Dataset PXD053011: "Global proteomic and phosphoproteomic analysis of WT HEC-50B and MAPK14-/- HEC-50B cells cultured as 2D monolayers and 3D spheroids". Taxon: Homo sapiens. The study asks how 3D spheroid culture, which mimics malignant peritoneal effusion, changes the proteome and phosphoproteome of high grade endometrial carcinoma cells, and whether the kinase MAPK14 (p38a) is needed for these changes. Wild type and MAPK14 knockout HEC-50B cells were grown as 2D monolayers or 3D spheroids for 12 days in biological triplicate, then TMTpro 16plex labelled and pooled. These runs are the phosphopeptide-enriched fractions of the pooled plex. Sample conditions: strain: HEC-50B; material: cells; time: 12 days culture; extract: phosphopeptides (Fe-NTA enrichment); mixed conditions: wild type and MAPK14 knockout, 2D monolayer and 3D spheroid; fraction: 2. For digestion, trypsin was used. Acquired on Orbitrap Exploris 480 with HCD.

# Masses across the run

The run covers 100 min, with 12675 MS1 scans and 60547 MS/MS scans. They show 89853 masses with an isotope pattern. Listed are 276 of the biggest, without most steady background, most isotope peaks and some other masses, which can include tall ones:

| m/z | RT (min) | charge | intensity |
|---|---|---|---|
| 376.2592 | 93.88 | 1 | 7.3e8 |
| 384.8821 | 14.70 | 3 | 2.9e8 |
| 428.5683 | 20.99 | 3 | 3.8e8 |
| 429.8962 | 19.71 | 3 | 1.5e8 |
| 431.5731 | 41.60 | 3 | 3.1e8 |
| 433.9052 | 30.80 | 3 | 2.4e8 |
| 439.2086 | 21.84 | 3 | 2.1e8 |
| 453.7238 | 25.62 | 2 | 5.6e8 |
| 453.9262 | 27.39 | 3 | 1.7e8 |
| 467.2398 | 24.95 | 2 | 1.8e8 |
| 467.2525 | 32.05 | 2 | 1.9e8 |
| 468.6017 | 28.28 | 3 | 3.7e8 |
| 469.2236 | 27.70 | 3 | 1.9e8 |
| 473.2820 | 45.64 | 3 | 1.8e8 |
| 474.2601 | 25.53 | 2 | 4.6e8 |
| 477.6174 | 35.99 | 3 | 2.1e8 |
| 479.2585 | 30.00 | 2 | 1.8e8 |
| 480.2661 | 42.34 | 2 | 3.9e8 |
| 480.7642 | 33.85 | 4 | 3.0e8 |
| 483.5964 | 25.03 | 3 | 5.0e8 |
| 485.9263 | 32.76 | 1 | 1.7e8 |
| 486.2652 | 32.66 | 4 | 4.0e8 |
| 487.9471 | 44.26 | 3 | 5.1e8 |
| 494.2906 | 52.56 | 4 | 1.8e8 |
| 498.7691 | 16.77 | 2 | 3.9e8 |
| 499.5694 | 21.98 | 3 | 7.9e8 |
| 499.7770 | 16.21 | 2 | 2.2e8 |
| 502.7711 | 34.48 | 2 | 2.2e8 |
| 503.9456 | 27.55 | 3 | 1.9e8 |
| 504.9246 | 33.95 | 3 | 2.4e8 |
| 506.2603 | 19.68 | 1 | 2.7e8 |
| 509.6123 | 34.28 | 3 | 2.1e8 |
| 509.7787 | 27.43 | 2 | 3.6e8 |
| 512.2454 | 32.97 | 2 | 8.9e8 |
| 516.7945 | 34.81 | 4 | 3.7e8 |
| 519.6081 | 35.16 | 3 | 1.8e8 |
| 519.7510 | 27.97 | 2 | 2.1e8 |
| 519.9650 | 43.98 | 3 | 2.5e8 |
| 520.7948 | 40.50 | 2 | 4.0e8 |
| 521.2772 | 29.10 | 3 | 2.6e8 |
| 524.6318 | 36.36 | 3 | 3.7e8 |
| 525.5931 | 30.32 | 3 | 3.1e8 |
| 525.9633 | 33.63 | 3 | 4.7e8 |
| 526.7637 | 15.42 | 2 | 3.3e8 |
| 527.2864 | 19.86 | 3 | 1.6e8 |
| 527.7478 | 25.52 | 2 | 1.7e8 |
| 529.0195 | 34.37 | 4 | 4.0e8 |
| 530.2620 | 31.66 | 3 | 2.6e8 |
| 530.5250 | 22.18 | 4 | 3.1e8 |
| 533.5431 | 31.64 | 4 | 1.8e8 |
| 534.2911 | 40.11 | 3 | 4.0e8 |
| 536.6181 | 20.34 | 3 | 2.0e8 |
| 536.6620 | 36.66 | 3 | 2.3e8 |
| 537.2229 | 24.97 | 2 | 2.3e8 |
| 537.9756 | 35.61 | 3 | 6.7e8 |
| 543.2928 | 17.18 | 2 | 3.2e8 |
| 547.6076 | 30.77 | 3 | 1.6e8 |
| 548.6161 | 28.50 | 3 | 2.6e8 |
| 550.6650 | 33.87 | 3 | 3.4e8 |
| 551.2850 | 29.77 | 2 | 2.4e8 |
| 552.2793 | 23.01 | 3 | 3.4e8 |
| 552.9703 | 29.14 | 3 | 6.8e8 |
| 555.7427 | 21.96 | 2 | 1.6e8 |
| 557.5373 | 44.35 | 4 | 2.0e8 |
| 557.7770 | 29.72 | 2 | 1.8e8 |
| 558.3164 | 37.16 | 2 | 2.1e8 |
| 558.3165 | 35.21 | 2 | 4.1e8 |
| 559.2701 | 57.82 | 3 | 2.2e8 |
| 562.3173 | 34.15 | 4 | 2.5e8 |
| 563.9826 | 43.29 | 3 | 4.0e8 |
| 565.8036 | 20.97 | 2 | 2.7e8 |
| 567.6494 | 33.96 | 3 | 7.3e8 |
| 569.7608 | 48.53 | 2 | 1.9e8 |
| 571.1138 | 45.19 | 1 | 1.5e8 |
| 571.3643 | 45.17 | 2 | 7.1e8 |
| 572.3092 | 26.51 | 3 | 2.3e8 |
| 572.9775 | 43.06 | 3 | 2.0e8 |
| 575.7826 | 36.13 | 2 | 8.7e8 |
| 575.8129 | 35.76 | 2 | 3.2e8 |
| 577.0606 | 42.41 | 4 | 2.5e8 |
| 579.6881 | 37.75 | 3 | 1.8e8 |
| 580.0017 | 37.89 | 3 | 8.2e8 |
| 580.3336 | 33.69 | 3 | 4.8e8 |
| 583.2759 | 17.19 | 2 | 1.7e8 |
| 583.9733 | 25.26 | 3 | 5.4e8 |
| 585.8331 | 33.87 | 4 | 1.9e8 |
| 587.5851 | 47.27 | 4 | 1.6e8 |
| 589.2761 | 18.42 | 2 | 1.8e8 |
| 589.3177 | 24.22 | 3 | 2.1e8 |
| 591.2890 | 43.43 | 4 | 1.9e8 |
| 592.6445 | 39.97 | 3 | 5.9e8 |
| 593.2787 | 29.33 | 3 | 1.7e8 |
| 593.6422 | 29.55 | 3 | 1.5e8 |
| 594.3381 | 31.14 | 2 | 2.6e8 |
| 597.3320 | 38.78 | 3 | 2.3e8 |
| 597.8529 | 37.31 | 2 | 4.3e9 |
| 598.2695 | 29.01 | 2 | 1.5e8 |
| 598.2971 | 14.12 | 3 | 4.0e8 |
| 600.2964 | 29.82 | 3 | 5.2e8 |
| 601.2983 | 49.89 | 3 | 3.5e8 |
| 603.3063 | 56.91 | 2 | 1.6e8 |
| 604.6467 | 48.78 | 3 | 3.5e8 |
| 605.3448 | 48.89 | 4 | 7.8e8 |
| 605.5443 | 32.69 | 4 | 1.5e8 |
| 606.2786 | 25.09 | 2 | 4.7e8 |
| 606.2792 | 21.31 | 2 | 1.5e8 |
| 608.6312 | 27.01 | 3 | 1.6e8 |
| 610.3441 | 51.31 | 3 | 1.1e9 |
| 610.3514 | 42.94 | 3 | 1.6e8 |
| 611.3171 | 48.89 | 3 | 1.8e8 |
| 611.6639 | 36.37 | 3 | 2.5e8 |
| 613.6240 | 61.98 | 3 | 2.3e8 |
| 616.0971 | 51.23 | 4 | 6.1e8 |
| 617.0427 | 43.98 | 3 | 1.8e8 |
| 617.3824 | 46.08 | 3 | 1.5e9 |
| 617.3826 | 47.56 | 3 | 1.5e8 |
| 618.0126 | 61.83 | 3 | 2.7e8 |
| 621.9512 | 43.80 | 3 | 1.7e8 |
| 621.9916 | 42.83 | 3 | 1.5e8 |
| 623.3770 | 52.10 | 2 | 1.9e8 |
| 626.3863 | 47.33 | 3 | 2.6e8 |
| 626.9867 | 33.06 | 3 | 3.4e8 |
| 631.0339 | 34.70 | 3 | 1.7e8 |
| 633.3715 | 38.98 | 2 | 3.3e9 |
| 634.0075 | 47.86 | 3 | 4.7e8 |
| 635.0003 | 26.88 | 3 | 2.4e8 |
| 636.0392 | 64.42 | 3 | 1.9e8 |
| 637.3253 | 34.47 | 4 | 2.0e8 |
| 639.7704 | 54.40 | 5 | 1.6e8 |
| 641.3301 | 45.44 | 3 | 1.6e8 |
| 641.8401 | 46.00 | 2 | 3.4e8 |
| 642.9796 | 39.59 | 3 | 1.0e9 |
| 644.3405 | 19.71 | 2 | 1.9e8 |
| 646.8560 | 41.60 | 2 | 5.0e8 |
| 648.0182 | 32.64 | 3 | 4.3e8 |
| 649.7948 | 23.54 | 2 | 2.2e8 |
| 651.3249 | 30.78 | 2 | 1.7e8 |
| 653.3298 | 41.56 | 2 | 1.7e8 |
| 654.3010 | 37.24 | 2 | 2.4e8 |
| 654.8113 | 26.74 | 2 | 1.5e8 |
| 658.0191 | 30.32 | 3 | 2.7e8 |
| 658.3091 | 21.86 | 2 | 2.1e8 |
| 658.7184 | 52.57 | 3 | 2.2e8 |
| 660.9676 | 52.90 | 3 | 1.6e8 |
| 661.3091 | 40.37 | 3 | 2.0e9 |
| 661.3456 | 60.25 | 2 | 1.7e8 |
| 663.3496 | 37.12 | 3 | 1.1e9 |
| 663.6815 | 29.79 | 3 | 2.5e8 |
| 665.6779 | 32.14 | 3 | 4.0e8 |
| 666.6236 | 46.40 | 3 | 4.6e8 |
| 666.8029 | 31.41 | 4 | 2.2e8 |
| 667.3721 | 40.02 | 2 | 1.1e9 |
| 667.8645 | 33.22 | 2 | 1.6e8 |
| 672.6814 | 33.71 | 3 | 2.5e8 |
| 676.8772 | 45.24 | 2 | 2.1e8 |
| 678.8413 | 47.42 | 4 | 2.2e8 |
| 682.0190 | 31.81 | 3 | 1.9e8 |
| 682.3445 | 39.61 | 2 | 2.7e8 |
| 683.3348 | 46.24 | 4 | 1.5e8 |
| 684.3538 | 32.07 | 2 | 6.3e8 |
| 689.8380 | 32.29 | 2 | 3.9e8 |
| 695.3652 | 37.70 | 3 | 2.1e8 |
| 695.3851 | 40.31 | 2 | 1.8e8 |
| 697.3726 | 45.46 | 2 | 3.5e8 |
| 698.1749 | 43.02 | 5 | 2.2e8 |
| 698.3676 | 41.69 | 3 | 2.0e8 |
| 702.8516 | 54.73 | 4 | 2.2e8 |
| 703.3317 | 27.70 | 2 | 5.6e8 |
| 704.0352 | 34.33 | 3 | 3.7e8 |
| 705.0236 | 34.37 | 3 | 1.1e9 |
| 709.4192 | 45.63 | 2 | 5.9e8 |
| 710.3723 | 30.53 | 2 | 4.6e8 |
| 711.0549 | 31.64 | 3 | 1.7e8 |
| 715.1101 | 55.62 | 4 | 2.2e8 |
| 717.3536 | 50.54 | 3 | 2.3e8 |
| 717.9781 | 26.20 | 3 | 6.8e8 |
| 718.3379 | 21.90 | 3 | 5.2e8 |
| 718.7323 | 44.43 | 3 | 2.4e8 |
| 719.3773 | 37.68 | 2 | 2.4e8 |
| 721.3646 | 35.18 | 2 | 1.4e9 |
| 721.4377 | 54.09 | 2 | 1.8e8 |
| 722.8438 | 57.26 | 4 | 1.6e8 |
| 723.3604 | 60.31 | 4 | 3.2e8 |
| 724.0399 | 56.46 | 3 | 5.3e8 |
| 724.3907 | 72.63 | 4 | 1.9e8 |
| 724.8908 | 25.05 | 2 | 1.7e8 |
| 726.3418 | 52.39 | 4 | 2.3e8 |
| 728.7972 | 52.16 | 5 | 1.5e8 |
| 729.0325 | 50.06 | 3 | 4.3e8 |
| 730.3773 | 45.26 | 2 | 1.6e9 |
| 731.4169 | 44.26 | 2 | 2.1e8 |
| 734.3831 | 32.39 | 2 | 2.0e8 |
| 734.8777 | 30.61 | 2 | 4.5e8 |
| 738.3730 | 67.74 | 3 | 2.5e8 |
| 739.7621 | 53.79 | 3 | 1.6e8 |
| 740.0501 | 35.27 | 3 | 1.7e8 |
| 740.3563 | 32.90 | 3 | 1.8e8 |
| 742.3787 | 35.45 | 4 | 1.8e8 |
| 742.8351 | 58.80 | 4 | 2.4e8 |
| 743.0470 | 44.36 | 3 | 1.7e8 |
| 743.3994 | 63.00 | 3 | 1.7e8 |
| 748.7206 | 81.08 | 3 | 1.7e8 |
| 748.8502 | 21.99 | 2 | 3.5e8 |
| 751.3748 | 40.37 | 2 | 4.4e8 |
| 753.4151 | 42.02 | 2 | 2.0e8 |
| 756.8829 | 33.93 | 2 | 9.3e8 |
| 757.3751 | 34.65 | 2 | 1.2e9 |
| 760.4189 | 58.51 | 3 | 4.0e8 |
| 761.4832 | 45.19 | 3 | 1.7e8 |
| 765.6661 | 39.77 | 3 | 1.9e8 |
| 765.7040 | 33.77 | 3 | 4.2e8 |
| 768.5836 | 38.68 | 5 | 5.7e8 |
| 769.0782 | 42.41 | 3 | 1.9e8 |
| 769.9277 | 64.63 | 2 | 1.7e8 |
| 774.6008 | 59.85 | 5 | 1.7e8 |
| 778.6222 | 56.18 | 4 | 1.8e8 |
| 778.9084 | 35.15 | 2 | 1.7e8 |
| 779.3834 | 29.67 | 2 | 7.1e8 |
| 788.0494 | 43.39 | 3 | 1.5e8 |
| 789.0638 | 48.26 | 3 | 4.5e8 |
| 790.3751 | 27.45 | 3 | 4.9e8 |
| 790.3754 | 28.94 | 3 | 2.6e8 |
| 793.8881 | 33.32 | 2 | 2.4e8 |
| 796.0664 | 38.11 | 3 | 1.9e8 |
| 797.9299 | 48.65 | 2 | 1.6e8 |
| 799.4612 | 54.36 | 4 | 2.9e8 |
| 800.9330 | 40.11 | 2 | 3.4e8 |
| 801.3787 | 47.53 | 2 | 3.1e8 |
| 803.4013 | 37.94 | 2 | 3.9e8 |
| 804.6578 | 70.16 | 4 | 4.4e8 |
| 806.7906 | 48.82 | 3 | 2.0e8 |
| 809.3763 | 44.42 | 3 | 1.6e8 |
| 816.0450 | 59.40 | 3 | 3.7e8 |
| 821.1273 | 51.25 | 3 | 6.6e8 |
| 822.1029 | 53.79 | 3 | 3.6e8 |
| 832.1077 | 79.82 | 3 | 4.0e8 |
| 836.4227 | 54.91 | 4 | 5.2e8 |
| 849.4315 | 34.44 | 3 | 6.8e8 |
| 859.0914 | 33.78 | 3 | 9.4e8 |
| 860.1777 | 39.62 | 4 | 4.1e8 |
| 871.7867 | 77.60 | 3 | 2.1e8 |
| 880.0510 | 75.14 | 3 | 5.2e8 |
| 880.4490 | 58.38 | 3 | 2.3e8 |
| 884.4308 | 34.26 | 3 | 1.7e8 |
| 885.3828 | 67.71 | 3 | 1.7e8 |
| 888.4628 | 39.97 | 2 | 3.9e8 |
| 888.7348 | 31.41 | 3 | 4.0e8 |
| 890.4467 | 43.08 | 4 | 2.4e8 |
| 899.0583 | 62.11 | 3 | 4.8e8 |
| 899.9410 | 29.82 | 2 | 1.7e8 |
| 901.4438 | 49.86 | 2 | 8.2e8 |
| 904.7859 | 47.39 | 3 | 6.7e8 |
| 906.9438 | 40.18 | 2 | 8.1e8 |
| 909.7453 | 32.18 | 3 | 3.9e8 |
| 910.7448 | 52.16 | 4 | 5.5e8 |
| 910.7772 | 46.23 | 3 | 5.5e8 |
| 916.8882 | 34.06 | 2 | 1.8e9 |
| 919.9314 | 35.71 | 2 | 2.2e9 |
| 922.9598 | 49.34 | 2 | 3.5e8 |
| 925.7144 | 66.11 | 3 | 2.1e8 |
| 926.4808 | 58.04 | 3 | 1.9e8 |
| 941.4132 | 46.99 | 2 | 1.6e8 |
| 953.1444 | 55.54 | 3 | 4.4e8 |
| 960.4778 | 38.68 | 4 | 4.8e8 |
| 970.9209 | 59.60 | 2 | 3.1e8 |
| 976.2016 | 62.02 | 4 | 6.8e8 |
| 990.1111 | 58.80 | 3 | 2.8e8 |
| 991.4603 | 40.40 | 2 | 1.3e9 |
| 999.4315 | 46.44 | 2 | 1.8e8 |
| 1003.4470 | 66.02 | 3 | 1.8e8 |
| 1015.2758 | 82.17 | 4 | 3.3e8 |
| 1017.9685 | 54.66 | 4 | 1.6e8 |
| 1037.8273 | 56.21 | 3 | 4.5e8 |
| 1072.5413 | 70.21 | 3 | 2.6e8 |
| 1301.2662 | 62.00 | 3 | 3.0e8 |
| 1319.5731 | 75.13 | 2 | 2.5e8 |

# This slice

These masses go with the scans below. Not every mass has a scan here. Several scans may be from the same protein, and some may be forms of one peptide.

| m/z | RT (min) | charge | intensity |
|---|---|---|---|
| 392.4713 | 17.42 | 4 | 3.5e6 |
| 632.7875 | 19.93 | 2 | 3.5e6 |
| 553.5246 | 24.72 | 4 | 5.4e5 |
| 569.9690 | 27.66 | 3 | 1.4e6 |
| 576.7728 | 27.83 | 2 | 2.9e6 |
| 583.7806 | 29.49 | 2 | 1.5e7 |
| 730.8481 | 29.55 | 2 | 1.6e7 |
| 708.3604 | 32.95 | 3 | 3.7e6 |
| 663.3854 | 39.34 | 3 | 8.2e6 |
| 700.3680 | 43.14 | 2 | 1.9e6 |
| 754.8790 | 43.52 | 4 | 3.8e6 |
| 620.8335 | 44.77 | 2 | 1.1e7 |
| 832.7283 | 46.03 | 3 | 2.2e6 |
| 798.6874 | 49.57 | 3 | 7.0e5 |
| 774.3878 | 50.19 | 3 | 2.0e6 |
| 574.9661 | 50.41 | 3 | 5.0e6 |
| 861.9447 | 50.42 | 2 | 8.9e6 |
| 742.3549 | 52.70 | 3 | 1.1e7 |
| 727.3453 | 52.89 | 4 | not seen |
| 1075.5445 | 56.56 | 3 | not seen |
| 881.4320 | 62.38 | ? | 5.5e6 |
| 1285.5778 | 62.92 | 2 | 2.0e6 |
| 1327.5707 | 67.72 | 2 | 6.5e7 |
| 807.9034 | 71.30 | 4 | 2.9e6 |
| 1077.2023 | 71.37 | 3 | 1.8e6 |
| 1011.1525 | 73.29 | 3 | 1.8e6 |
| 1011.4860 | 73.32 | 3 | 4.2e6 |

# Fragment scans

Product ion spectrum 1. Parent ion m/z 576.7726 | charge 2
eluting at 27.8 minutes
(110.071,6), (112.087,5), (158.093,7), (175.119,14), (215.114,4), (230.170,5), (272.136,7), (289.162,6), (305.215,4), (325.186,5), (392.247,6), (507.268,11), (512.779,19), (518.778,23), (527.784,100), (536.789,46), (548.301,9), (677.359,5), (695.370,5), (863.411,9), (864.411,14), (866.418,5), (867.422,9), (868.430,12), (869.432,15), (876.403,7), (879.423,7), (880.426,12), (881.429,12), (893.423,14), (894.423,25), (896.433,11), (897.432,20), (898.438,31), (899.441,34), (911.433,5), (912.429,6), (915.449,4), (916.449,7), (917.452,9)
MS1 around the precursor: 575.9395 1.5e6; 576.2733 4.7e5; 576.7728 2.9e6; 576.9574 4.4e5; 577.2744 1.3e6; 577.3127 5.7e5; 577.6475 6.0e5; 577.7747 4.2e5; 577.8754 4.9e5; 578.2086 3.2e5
Identified fragments:
precursor-H3PO4++: 527.78
y1: 175.12
y5: 507.27
b3-H3PO4: 548.30
y1-NH3: 158.09
y3-NH3: 272.14
y3: 289.16
b1: 392.25
imm. R-NH3: 112.09
b4-H3PO4: 695.37
whole tag: 305.22
y2-NH3: 215.11
Ranked matches:
1) (tmtpro)-SSS(ph)FAGGR, probability 0.60
2) (tmtpro)-SS(ph)SFAGGR, probability 0.35
The peaks do not settle the modification site.
Protein: Protein Shroom3 (SHROOM3, Q8TF72)

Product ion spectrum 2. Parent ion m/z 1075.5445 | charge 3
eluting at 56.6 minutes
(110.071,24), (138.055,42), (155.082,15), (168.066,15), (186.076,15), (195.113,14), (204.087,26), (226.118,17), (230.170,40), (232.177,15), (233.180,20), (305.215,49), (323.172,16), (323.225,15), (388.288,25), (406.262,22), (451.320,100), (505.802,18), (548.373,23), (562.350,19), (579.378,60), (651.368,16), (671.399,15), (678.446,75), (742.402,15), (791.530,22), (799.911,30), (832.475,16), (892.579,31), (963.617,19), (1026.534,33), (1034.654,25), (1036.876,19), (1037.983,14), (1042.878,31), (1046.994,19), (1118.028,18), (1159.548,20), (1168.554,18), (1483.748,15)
Identified fragments:
y1: 451.32
y3: 678.45
y2: 579.38
whole tag: 305.22
precursor-H3PO4+++: 1042.88
y5: 892.58
b10-H3PO4++: 799.91
y7: 1034.65
y4: 791.53
b1: 406.26
y6: 963.62
y2-NH3: 562.35
b14-H3PO4++: 1046.99
b17-H3PO4++: 1168.55
b16-H3PO4++: 1118.03
b4: 651.37
b9-H3PO4++: 742.40
Ranked matches:
1) (tmtpro)-TGSTS(ph)SK(tmtpro)EDDYESDAATIVQK(tmtpro), probability 0.55
2) (tmtpro)-TGSTSS(ph)K(tmtpro)EDDYESDAATIVQK(tmtpro), probability 0.30
3) (tmtpro)-TGS(ph)TSSK(tmtpro)EDDYESDAATIVQK(tmtpro), probability 0.05
The peaks do not settle the modification site.
Protein: E3 ubiquitin-protein ligase UBR4 (UBR4, Q5T4S7)

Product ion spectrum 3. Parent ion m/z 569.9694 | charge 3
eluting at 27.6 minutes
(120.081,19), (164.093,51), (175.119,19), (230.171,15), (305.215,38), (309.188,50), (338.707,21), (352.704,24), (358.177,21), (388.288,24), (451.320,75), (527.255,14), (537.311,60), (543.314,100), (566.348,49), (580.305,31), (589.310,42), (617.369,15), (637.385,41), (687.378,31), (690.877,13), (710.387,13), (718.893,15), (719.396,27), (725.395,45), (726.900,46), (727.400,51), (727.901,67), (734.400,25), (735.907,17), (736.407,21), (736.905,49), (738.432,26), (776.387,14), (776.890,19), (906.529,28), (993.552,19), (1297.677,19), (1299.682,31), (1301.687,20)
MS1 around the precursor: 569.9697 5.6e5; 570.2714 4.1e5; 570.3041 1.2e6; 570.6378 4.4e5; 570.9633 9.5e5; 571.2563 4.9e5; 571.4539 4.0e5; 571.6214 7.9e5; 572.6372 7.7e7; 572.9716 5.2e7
Identified fragments:
y1: 451.32
precursor-H3PO4+++: 537.31
b3-H3PO4++: 309.19
y2: 566.35
y3: 637.39
whole tag: 305.22
b9-H3PO4++: 580.31
y6: 906.53
y4: 738.43
b4-H3PO4++: 352.70
b3++: 358.18
y7: 993.55
b3-H3PO4: 617.37
b7-H2O++: 527.26
Ranked matches:
1) (tmtpro)-SRS(ph)SPATADK(tmtpro), probability 0.70
2) (tmtpro)-S(ph)RSSPATADK(tmtpro), probability 0.25
The peaks do not settle the modification site.
Protein: Protein Shroom3 (SHROOM3, Q8TF72)

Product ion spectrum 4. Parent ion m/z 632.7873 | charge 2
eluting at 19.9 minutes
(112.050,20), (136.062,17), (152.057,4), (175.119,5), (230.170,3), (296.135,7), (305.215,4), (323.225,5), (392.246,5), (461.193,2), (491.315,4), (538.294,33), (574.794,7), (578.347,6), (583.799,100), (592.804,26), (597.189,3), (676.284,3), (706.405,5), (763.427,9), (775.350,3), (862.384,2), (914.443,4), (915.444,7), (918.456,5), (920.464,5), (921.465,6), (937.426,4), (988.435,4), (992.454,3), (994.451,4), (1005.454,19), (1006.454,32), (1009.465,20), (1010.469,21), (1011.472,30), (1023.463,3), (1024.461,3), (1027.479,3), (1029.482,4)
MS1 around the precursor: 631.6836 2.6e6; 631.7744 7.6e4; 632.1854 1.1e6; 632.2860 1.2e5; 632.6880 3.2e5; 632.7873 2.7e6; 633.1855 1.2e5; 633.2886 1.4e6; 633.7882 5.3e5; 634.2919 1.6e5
Identified fragments:
precursor-H3PO4++: 583.80
b5: 763.43
b3: 578.35
b1: 392.25
b4: 706.41
y1: 175.12
b2: 491.32
whole tag: 305.22
y6-H3PO4: 676.28
y7-H3PO4: 775.35
y4-H3PO4: 461.19
Ranked matches:
1) (tmtpro)-SVSQGC(cam)S(ph)R, probability 0.90
Protein: CLIP-associating protein 2 (CLASP2, O75122)

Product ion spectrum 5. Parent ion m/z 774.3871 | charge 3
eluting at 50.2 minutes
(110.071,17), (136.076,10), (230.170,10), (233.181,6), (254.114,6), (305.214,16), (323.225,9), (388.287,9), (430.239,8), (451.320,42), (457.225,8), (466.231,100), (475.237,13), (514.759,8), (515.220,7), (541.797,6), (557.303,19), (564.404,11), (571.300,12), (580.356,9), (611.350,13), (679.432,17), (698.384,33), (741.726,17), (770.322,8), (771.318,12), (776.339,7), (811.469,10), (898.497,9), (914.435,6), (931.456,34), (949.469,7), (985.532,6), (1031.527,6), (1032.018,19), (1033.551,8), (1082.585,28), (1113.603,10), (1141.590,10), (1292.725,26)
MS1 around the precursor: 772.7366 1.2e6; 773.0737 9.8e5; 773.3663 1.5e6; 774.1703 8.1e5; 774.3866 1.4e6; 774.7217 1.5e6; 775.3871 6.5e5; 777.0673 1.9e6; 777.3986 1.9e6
Identified fragments:
b6-H3PO4++: 466.23
y1: 451.32
b6-H3PO4: 931.46
y3: 698.38
y7: 1082.59
y9: 1292.73
precursor-H3PO4+++: 741.73
whole tag: 305.21
y2: 611.35
b8-H3PO4++: 571.30
y4: 811.47
b8-H3PO4: 1141.59
y5: 898.50
b7-H3PO4++: 514.76
b6++: 515.22
y6: 985.53
y7++: 541.80
Ranked matches:
1) (tmtpro)-NS(ph)RDGDPLPSSLSC(cam)K(tmtpro), probability 0.99
Protein: Diphosphomevalonate decarboxylase (MVD, P53602)

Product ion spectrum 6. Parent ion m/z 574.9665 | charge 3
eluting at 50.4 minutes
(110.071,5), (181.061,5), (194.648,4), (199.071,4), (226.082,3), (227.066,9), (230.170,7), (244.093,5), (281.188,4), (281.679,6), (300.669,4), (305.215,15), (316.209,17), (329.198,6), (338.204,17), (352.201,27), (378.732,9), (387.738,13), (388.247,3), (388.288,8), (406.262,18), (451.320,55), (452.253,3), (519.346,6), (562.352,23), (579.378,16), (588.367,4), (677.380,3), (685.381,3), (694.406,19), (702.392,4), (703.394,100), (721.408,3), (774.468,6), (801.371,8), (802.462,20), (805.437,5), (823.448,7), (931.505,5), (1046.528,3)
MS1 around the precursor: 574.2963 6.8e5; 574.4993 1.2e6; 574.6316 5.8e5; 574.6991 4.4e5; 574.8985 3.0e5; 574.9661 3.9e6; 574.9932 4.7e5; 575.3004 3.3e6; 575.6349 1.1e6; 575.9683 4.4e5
Identified fragments:
b4-H3PO4: 703.39
y1: 451.32
y2-NH3: 562.35
b5-H3PO4: 802.46
y3: 694.41
b1: 406.26
y2: 579.38
whole tag: 305.22
b4: 801.37
y4: 823.45
b2: 519.35
y2-NH3++: 281.68
b6-H3PO4: 931.51
y4-H2O: 805.44
int. DQ: 244.09
b3-H3PO4: 588.37
y3-NH3: 677.38
b7-H3PO4: 1046.53
Ranked matches:
1) (tmtpro)-TLS(ph)DVEDQK(tmtpro), probability 0.99
Protein: E3 ubiquitin-protein ligase UBR4 (UBR4, Q5T4S7)

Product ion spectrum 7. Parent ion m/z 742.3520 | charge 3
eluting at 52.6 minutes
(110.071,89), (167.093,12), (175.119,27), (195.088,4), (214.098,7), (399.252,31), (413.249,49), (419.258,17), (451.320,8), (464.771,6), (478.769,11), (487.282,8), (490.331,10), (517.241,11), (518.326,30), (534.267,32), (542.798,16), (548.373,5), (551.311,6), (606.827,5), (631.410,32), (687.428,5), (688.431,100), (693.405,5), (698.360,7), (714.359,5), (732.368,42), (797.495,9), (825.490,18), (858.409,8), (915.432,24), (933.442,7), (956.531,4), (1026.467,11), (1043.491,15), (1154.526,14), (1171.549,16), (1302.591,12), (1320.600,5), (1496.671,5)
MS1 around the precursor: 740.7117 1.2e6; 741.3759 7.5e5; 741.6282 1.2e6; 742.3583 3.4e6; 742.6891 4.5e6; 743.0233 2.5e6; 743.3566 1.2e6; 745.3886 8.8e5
Identified fragments:
b4: 688.43
imm. H: 110.07
b5++: 413.25
y6: 732.37
b3: 631.41
y4: 534.27
b2: 518.33
y1: 175.12
y9-H3PO4: 915.43
b5: 825.49
b1: 419.26
b7++: 542.80
y11-H3PO4: 1171.55
y10-H3PO4: 1043.49
y12-H3PO4: 1302.59
int. GH-CO: 167.09
b6++: 478.77
y4-NH3: 517.24
a2: 490.33
a5: 797.50
y8-H3PO4: 858.41
b11-H3PO4++: 698.36
y6-H2O: 714.36
y14-H3PO4: 1496.67
b8++: 606.83
b6: 956.53
int. GH: 195.09
Ranked matches:
1) (tmtpro)-NVLGHMQQGGS(ph)PTPFDR, probability 0.99
Protein: ATP-dependent 6-phosphofructokinase, muscle type (PFKM, P08237)

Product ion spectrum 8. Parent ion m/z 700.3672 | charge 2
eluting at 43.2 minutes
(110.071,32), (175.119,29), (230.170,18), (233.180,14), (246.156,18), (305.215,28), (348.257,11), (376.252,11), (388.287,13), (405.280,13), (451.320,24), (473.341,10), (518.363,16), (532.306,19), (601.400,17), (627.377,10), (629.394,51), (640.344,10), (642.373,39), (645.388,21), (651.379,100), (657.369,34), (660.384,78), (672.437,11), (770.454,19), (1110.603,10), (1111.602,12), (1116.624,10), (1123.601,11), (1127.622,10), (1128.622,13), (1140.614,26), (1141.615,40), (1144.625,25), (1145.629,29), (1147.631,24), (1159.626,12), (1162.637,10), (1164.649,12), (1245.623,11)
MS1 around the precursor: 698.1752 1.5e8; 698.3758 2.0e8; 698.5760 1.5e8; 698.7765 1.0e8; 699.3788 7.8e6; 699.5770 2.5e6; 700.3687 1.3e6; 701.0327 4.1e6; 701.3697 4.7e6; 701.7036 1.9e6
Identified fragments:
precursor-H3PO4++: 651.38
y6: 657.37
y1: 175.12
whole tag: 305.22
b4-H3PO4: 645.39
y7: 770.45
b3-H3PO4: 532.31
b9-H3PO4 isotope: 1128.62
b1: 376.25
a1: 348.26
b9-H3PO4: 1127.62
y6-NH3: 640.34
Ranked matches:
1) (tmtpro)-ASS(ph)LPGSLQR, probability 0.65
2) (tmtpro)-AS(ph)SLPGSLQR, probability 0.20
The peaks do not settle the modification site.
Protein: CLIP-associating protein 2 (CLASP2, O75122)

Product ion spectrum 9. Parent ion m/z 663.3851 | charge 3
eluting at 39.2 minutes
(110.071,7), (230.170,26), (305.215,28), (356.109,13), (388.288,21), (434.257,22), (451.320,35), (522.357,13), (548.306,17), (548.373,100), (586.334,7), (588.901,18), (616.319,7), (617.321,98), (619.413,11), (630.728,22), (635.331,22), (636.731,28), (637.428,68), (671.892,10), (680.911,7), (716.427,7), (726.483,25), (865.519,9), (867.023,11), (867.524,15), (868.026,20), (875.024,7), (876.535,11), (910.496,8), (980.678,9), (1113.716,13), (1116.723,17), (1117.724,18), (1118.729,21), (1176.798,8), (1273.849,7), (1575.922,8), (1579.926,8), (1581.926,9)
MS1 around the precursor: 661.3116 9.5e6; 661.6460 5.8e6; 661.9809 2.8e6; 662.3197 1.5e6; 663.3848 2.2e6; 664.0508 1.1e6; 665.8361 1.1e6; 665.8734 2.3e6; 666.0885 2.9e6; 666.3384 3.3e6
Identified fragments:
y2: 548.37
b3-H3PO4: 617.32
y6++: 637.43
y1: 451.32
whole tag: 305.22
int. PPVK(tmtpro): 726.48
precursor-H3PO4+++: 630.73
b1: 434.26
y5++: 588.90
b2: 548.31
y3: 980.68
b6-H3PO4: 910.50
y5: 1176.80
y6: 1273.85
Ranked matches:
1) (tmtpro)-ENS(ph)PPVK(tmtpro)PK(tmtpro), probability 0.99
Protein: Protein Shroom3 (SHROOM3, Q8TF72)

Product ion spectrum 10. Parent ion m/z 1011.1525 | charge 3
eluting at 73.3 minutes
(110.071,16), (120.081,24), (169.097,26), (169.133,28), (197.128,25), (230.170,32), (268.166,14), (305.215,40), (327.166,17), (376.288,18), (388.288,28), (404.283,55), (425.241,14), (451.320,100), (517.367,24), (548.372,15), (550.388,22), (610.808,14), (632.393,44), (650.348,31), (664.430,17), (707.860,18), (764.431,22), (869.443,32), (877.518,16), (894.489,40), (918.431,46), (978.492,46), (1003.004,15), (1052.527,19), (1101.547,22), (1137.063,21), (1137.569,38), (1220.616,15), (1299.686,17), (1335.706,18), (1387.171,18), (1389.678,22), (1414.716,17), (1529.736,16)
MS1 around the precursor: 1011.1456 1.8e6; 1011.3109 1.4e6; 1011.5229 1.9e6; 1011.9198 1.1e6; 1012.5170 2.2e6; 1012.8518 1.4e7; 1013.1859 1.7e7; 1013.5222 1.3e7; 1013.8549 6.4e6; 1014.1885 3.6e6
Identified fragments:
y1: 451.32
b1: 404.28
precursor-H3PO4+++: 978.49
b3: 632.39
b5: 894.49
whole tag: 305.22
b7: 1137.57
y8++: 650.35
b2: 517.37
imm. F: 120.08
a1: 376.29
y9++: 707.86
y8: 1299.69
y9: 1414.72
y10: 1529.74
b8-H3PO4: 1220.62
Ranked matches:
1) (tmtpro)-VIDFDENT(ph)ALDDAEEESFRK(tmtpro), probability 0.99
Protein: Reticulocalbin-2 (RCN2, Q14257)

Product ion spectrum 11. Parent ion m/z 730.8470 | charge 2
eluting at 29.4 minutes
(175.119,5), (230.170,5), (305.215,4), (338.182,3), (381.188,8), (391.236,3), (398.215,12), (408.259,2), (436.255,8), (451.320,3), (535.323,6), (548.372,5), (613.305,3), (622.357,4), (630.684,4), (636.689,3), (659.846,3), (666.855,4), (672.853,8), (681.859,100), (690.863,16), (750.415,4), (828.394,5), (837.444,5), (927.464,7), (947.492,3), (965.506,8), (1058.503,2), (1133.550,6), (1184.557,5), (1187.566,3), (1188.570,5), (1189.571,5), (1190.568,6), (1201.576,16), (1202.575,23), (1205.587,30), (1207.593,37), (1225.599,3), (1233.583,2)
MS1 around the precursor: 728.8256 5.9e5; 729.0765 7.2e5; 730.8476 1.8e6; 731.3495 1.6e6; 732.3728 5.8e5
Identified fragments:
precursor-H3PO4++: 681.86
y4-H3PO4: 398.22
b1: 436.26
b6: 965.51
y9-H3PO4: 927.46
b2: 535.32
y8-H3PO4: 828.39
y1: 175.12
b5: 837.44
whole tag: 305.22
b4: 750.42
b3: 622.36
b6-H2O: 947.49
y6-H3PO4: 613.31
a1: 408.26
Ranked matches:
1) (tmtpro)-MVSQSQPGS(ph)R, probability 0.99
Protein: CLIP-associating protein 2 (CLASP2, O75122)

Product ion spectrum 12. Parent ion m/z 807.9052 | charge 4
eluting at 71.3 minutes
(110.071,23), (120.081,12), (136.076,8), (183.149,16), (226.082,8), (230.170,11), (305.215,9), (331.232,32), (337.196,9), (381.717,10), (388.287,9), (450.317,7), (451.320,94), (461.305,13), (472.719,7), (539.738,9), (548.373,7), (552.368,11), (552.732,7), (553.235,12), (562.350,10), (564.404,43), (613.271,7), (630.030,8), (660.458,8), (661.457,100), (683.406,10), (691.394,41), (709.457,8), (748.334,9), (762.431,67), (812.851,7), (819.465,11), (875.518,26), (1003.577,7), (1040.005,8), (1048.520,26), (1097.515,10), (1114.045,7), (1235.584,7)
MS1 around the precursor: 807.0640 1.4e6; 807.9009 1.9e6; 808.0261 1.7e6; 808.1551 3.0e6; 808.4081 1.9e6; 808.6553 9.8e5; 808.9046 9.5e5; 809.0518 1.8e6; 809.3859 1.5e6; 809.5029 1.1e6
Identified fragments:
y3: 661.46
y1: 451.32
b5: 762.43
y2: 564.40
b4: 691.39
y3++: 331.23
b16-H3PO4++: 1048.52
b6: 875.52
b2: 461.31
imm. F: 120.08
b16++: 1097.52
b3: 562.35
whole tag: 305.22
b15++: 1040.01
b19-H3PO4++: 1235.58
b7: 1003.58
b17-H3PO4++: 1114.05
Ranked matches:
1) (tmtpro)-GVTEAIQNFS(ph)FRSQEDMNEPLK(tmtpro), probability 0.50
2) (tmtpro)-GVTEAIQNFSFRS(ph)QEDMNEPLK(tmtpro), probability 0.45
The peaks do not settle the modification site.
Protein: CLIP-associating protein 2 (CLASP2, O75122)

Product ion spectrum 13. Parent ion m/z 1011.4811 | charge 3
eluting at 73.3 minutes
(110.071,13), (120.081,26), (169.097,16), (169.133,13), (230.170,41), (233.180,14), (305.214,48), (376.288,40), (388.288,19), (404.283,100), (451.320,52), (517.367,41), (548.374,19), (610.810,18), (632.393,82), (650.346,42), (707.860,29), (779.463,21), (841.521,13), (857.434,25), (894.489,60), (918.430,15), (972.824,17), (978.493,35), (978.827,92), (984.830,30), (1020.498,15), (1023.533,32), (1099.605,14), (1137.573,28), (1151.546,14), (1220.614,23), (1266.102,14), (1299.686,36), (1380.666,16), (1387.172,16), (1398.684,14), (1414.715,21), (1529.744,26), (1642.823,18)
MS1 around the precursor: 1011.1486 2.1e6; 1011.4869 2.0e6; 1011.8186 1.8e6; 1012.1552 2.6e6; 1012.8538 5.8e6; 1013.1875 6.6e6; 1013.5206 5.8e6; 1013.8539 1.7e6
Identified fragments:
b1: 404.28
precursor-H3PO4+++ isotope: 978.83
b3: 632.39
b5: 894.49
y1: 451.32
whole tag: 305.21
y8++: 650.35
b2: 517.37
a1: 376.29
y8: 1299.69
precursor-H3PO4+++: 978.49
b6: 1023.53
y9++: 707.86
b7: 1137.57
y10: 1529.74
imm. F: 120.08
y12++: 857.43
b8-H3PO4: 1220.61
b4: 779.46
y9: 1414.72
y11: 1642.82
y15-H3PO4++: 1020.50
y6: 1099.61
y17-H3PO4++: 1151.55
y4: 841.52
Ranked matches:
1) (tmtpro)-VIDFDENT(ph)ALDDAEEESFRK(tmtpro) selected as M+1, probability 0.90
Protein: Reticulocalbin-2 (RCN2, Q14257)

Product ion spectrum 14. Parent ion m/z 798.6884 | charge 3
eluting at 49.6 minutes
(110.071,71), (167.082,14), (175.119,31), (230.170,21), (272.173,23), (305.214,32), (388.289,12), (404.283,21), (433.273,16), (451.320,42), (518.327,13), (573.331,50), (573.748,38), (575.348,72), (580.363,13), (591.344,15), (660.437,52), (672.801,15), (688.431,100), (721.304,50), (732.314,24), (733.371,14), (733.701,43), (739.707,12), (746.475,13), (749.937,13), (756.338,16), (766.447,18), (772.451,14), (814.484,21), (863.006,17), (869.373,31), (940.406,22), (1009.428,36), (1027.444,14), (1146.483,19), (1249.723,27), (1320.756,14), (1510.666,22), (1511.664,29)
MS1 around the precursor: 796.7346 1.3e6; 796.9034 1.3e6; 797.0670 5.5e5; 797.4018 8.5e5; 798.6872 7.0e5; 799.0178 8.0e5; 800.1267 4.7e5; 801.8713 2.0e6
Identified fragments:
b4: 688.43
b3: 575.35
imm. H: 110.07
a4: 660.44
y9-H3PO4++: 573.75
y8-H3PO4: 1009.43
whole tag: 305.21
y1: 175.12
y6: 869.37
y5: 732.31
y7: 940.41
b1: 404.28
y9-H3PO4: 1146.48
y11-H3PO4++: 672.80
b2: 518.33
Ranked matches:
1) (tmtpro)-VNGLPS(ph)PTHS(ph)AHC(cam)SFYR, probability 0.95
Protein: Serine/threonine-protein kinase DCLK1 (DCLK1, O15075)

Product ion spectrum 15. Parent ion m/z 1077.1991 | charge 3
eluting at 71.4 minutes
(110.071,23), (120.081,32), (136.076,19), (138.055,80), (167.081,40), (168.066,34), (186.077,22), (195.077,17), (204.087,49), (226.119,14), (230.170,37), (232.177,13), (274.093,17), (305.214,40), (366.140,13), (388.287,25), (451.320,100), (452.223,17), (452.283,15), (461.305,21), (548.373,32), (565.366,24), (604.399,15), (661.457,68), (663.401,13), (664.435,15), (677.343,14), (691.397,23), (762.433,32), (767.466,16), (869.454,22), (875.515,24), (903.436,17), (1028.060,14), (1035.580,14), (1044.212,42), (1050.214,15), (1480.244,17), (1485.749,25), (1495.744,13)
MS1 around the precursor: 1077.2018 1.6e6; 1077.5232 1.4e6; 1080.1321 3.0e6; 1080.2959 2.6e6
Identified fragments:
y1: 451.32
y3: 661.46
precursor-H3PO4+++: 1044.21
whole tag: 305.21
b5: 762.43
imm. F: 120.08
b6: 875.52
b4: 691.40
b2: 461.31
y6: 1035.58
a4: 663.40
Ranked matches:
1) (tmtpro)-GVTEAIQNFS(ph)FRSQEDMNEPLK(tmtpro) selected as M+1, probability 0.35
2) (tmtpro)-GVTEAIQNFSFRS(ph)QEDMNEPLK(tmtpro) selected as M+1, probability 0.30
3) (tmtpro)-GVTEAIQN(deam)FSFRS(ph)QEDMNEPLK(tmtpro), probability 0.10
4) (tmtpro)-GVTEAIQNFSFRS(ph)Q(deam)EDMNEPLK(tmtpro), probability 0.05
Protein: CLIP-associating protein 2 (CLASP2, O75122)

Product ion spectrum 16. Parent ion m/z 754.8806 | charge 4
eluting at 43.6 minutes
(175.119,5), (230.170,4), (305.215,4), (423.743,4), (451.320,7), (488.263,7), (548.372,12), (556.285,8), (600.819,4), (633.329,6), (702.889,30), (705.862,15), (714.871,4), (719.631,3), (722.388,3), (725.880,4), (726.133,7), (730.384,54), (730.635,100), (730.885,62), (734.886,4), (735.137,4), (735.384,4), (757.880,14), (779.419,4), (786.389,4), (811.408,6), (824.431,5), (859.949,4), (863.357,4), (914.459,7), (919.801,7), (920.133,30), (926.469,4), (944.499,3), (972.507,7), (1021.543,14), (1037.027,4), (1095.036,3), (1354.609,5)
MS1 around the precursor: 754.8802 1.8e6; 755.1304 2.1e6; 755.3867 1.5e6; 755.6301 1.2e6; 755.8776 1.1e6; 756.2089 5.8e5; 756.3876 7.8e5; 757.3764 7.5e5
Identified fragments:
precursor-H3PO4++++ isotope: 730.64
precursor-H3PO4++++ 2nd isotope: 730.89
precursor-H3PO4++++: 730.38
y14-H3PO4++: 702.89
b14++: 757.88
y10-H3PO4: 1021.54
y5-H3PO4: 556.29
b7++: 488.26
y21-H3PO4++: 972.51
b18+++: 633.33
y8-H3PO4: 811.41
y1: 175.12
y17-H3PO4++: 824.43
b15++: 786.39
y22-H3PO4++: 1037.03
y18-H3PO4++: 859.95
b6++: 423.74
b10++: 600.82
whole tag: 305.22
b21+++: 722.39
Ranked matches:
1) (tmtpro)-GGGVRDEGPAAAGDGLGRPLGPTPSQS(ph)R, probability 0.40
2) (tmtpro)-GGGVRDEGPAAAGDGLGRPLGPTPS(ph)QSR, probability 0.35
3) (tmtpro)-GGGVRDEGPAAAGDGLGRPLGPT(ph)PSQSR, probability 0.15
The peaks do not settle the modification site.
Protein: Solute carrier family 12 member 2 (SLC12A2, P55011)

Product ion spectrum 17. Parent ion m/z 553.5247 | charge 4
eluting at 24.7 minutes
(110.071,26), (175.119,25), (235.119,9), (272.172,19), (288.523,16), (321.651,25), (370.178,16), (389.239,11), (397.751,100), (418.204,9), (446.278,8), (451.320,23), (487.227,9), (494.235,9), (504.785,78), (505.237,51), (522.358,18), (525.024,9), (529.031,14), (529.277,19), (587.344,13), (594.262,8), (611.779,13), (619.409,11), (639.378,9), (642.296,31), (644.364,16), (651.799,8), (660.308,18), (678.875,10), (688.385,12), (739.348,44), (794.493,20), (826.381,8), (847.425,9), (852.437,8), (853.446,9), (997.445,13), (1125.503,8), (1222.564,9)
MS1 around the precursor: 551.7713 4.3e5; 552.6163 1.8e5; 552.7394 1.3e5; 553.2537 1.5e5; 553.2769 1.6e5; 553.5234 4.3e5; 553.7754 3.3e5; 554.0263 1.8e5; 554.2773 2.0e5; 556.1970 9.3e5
Identified fragments:
b4-H3PO4++: 397.75
y4: 505.24
y6: 739.35
y5: 642.30
imm. H: 110.07
y1: 175.12
y5++: 321.65
b4-H3PO4: 794.49
precursor-H3PO4++++ isotope: 529.28
y12++: 660.31
b9-H3PO4++: 644.36
y6++: 370.18
precursor-H3PO4++++: 529.03
b8-H3PO4++: 587.34
y11++: 611.78
y9: 997.45
y3: 418.20
y11: 1222.56
int. PH: 235.12
y4-H2O: 487.23
int. PPQGN: 494.24
b5-H3PO4++: 446.28
y10: 1125.50
y12-NH3++: 651.80
y7: 826.38
Ranked matches:
1) (tmtpro)-RHLT(ph)PPQGNSPHSNER, probability 0.99
Protein: Protein Shroom3 (SHROOM3, Q8TF72)

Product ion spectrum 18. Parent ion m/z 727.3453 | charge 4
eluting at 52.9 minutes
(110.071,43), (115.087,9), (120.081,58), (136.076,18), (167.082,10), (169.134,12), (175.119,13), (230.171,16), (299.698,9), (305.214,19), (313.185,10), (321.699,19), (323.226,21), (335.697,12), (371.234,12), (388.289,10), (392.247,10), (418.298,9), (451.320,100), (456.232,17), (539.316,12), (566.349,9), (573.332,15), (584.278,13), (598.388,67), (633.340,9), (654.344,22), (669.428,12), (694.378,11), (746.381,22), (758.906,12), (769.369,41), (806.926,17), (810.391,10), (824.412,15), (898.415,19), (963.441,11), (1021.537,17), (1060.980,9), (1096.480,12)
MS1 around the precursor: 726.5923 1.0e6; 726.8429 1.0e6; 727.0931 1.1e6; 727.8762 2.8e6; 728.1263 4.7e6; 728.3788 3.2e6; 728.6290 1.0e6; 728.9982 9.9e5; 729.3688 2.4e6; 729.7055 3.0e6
Identified fragments:
y1: 451.32
y2: 598.39
imm. F: 120.08
b4: 769.37
b3: 654.34
b5: 898.42
whole tag: 305.21
y3: 669.43
b7-H3PO4: 1096.48
b2: 539.32
b1: 392.25
y2++: 299.70
Ranked matches:
1) (tmtpro)-SFDDEES(ph)VDGNRPSSAASAFK(tmtpro) selected as M+2, probability 0.40
2) (tmtpro)-SFDDEESVDGNRPSS(ph)AASAFK(tmtpro) selected as M+2, probability 0.15
3) (tmtpro)-SFDDEESVDGNRPS(ph)SAASAFK(tmtpro) selected as M+2, probability 0.15
4) (tmtpro)-SFDDEESVDGNRPSSAAS(ph)AFK(tmtpro) selected as M+2, probability 0.15
The peaks do not settle the modification site.
Protein: CLIP-associating protein 2 (CLASP2, O75122)

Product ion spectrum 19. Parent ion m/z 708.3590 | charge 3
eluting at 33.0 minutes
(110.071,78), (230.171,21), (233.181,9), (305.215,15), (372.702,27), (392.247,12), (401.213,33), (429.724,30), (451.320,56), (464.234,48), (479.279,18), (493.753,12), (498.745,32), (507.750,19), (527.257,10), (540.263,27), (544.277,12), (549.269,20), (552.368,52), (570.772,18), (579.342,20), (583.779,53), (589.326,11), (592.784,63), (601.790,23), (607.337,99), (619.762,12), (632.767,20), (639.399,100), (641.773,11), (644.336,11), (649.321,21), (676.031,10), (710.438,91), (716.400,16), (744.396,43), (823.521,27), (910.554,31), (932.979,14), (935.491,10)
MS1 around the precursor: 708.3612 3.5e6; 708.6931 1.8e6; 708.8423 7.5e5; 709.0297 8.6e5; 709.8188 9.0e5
Identified fragments:
y3: 639.40
b3: 607.34
y4: 710.44
imm. H: 110.07
y1: 451.32
y2: 552.37
b7-H3PO4++: 464.23
b4: 744.40
b5++: 401.21
y6: 910.55
b6++: 429.72
b4++: 372.70
y5: 823.52
b10-H3PO4++: 601.79
a3: 579.34
b8-H3PO4++: 507.75
b2: 479.28
a4: 716.40
whole tag: 305.22
b1: 392.25
b10-H2O++: 641.77
b3-H2O: 589.33
Ranked matches:
1) (tmtpro)-SSQHGGS(ph)STSLASTK(tmtpro), probability 0.90
2) (tmtpro)-SSQHGGSS(ph)TSLASTK(tmtpro), probability 0.10
The peaks do not settle the modification site.
Protein: Serine/threonine-protein kinase DCLK1 (DCLK1, O15075)

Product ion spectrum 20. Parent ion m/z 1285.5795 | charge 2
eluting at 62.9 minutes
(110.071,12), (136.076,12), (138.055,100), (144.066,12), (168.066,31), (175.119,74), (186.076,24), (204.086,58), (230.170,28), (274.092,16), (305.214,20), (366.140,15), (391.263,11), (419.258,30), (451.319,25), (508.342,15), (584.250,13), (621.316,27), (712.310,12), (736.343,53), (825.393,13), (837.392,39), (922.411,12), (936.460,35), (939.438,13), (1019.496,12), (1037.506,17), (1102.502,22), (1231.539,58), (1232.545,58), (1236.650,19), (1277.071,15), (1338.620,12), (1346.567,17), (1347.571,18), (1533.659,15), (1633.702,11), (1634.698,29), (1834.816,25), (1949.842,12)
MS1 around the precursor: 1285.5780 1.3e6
Identified fragments:
y1: 175.12
y9 isotope: 1232.55
y9: 1231.54
b4: 736.34
b5: 837.39
b6: 936.46
b1: 419.26
y12 isotope: 1634.70
b3: 621.32
y8: 1102.50
whole tag: 305.21
y10 isotope: 1347.57
b7: 1037.51
y10: 1346.57
y4: 584.25
y7: 939.44
y6: 825.39
b9: 1338.62
b7-H2O: 1019.50
y5: 712.31
y7-NH3: 922.41
imm. Y: 136.08
y12: 1633.70
a1: 391.26
Ranked matches:
1) (tmtpro)-NSDDTVTWDEYNIQMYDR selected as M+1, probability 0.99
Protein: Reticulocalbin-2 (RCN2, Q14257)

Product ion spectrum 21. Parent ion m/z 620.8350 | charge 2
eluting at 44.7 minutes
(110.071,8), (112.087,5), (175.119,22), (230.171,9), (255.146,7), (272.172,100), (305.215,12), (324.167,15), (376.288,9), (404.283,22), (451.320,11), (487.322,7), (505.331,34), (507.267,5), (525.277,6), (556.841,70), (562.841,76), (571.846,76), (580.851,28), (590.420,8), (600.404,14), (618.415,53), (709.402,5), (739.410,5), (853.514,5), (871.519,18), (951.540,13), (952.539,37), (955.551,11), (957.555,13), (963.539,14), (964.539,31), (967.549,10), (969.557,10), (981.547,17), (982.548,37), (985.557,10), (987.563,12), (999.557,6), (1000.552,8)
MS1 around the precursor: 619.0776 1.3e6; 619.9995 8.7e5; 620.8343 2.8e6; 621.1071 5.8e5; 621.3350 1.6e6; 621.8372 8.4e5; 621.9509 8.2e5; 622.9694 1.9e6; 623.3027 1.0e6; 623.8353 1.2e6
Identified fragments:
y2: 272.17
precursor-H3PO4++: 571.85
b3: 618.42
b2: 505.33
y1: 175.12
b1: 404.28
b6-H3PO4: 871.52
b3-H2O: 600.40
whole tag: 305.22
a1: 376.29
a3: 590.42
y2-NH3: 255.15
b2-H2O: 487.32
y5-H3PO4: 525.28
y7-H3PO4: 739.41
imm. R-NH3: 112.09
Ranked matches:
1) (tmtpro)-VTLPSS(ph)PR, probability 0.95
Protein: E3 ubiquitin-protein ligase UBR4 (UBR4, Q5T4S7)

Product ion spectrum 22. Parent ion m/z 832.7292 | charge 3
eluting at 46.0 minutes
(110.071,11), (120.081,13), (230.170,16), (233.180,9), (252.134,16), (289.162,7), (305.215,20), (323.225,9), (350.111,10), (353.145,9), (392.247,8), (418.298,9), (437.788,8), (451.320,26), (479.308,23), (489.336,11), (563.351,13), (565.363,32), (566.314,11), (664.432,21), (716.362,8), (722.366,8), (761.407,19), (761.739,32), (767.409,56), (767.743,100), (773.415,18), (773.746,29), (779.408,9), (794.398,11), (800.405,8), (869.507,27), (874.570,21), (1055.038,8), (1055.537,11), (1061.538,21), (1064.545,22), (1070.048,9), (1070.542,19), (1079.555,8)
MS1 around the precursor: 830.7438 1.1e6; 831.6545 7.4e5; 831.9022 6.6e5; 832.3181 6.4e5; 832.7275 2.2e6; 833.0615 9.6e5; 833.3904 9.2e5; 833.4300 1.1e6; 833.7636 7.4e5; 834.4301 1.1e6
Identified fragments:
y5: 869.51
y1: 451.32
whole tag: 305.22
imm. F: 120.08
b3: 566.31
b1: 392.25
b5-H3PO4: 722.37
Ranked matches:
1) (tmtpro)-SSSSS(ph)QES(ph)LNRPFSSK(tmtpro), probability 0.35
2) (tmtpro)-SSSS(ph)SQES(ph)LNRPFSSK(tmtpro), probability 0.30
The peaks do not settle the modification site.
Protein: CLIP-associating protein 2 (CLASP2, O75122), if the peptide is right

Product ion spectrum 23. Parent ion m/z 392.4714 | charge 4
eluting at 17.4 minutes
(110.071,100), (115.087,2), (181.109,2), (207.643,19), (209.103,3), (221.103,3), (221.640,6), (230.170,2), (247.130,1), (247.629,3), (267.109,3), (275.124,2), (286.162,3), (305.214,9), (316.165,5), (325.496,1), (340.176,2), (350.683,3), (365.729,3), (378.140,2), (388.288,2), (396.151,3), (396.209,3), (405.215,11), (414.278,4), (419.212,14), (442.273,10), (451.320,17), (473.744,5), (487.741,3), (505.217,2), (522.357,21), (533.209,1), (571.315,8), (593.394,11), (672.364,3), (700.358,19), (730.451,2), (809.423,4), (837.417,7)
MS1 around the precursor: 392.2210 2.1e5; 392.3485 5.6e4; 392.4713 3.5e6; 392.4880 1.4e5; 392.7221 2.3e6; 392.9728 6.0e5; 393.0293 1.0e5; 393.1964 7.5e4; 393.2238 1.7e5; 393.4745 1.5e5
Identified fragments:
imm. H: 110.07
y2: 522.36
b3: 700.36
y1: 451.32
b4++: 419.21
y3: 593.39
b1: 442.27
whole tag: 305.21
b2: 571.32
b4: 837.42
b1++: 221.64
a1: 414.28
a4: 809.42
int. HA: 209.10
a3: 672.36
y4++: 365.73
b5++: 487.74
b3++: 350.68
b2++: 286.16
int. EEH: 396.15
int. EH: 267.11
int. EEH-H2O: 378.14
int. HA-CO: 181.11
int. HH: 275.12
y4: 730.45
b5+++: 325.50
int. EEHH: 533.21
int. HH-CO: 247.13
Ranked matches:
1) (tmtpro)-HEEHHAAK(tmtpro), probability 0.99
Protein: ATP-dependent 6-phosphofructokinase, muscle type (PFKM, P08237)

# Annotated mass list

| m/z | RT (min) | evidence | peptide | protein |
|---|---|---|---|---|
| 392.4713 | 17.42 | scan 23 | (tmtpro)-HEEHHAAK(tmtpro) | PFKM |
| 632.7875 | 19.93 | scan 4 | (tmtpro)-SVSQGC(cam)S(ph)R | CLASP2 |
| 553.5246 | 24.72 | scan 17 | (tmtpro)-RHLT(ph)PPQGNSPHSNER | SHROOM3 |
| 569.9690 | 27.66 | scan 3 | (tmtpro)-SRS(ph)SPATADK(tmtpro) (site uncertain) | SHROOM3 |
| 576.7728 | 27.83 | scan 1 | (tmtpro)-SSS(ph)FAGGR (site uncertain) | SHROOM3 |
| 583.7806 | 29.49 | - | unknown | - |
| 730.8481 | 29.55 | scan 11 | (tmtpro)-MVSQSQPGS(ph)R | CLASP2 |
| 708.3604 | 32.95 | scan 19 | (tmtpro)-SSQHGGS(ph)STSLASTK(tmtpro) (site uncertain) | DCLK1 |
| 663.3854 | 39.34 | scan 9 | (tmtpro)-ENS(ph)PPVK(tmtpro)PK(tmtpro) | SHROOM3 |
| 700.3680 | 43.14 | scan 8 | (tmtpro)-ASS(ph)LPGSLQR (site uncertain) | CLASP2 |
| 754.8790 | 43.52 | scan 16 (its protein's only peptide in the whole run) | (tmtpro)-GGGVRDEGPAAAGDGLGRPLGPTPSQS(ph)R (site uncertain) | SLC12A2 (rests on one peptide) |
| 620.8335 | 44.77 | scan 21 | (tmtpro)-VTLPSS(ph)PR | UBR4 |
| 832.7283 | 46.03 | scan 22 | (tmtpro)-SSSSS(ph)QES(ph)LNRPFSSK(tmtpro) (only a guess) | CLASP2, if the peptide is right |
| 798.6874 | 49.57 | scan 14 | (tmtpro)-VNGLPS(ph)PTHS(ph)AHC(cam)SFYR | DCLK1 |
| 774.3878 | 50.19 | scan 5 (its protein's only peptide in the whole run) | (tmtpro)-NS(ph)RDGDPLPSSLSC(cam)K(tmtpro) | MVD (rests on one peptide) |
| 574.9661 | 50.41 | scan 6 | (tmtpro)-TLS(ph)DVEDQK(tmtpro) | UBR4 |
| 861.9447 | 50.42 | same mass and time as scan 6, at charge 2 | (tmtpro)-TLS(ph)DVEDQK(tmtpro) | UBR4 |
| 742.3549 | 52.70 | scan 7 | (tmtpro)-NVLGHMQQGGS(ph)PTPFDR | PFKM |
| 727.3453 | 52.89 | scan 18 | (tmtpro)-SFDDEES(ph)VDGNRPSSAASAFK(tmtpro) selected as M+2 (site uncertain) | CLASP2 |
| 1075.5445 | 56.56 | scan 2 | (tmtpro)-TGSTS(ph)SK(tmtpro)EDDYESDAATIVQK(tmtpro) (site uncertain) | UBR4 |
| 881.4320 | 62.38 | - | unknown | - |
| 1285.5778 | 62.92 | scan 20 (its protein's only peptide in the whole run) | (tmtpro)-NSDDTVTWDEYNIQMYDR selected as M+1 | RCN2 (rests on one peptide) |
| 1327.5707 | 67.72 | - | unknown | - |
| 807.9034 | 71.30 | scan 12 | (tmtpro)-GVTEAIQNFS(ph)FRSQEDMNEPLK(tmtpro) (site uncertain) | CLASP2 |
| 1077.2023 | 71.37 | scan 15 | (tmtpro)-GVTEAIQNFS(ph)FRSQEDMNEPLK(tmtpro) selected as M+1 (modification uncertain) | CLASP2 |
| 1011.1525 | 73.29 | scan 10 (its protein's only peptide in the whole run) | (tmtpro)-VIDFDENT(ph)ALDDAEEESFRK(tmtpro) | RCN2 (rests on one peptide) |
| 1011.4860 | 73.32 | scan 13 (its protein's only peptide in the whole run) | (tmtpro)-VIDFDENT(ph)ALDDAEEESFRK(tmtpro) selected as M+1 | RCN2 (rests on one peptide) |

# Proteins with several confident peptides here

- Scans 1, 3, 9 and 17: 4 peptides of Protein Shroom3 (SHROOM3, Q8TF72). These scans cover residues 441-449, 573-588, 1171-1178 and 1240-1249 of its 1996 residues.
- Scans 2, 6 and 21: 3 peptides of E3 ubiquitin-protein ligase UBR4 (UBR4, Q5T4S7). These scans cover residues 166-174, 360-380 and 2714-2721 of its 5183 residues.
- Scans 4, 8, 11, 12, 15 and 18: 5 peptides of CLIP-associating protein 2 (CLASP2, O75122). These scans cover residues 8-28, 358-367, 451-460, 523-530 and 943-964 of its 1294 residues. Scan 22 may belong here too.
- Scans 7 and 23: 2 peptides of ATP-dependent 6-phosphofructokinase, muscle type (PFKM, P08237). These scans cover residues 3-10 and 657-673 of its 780 residues.
- Scans 10, 13 and 20: 2 peptides of Reticulocalbin-2 (RCN2, Q14257). These scans cover residues 112-149 of its 317 residues.
- Scans 14 and 19: 2 peptides of Serine/threonine-protein kinase DCLK1 (DCLK1, O15075). These scans cover residues 27-43 and 346-360 of its 740 residues.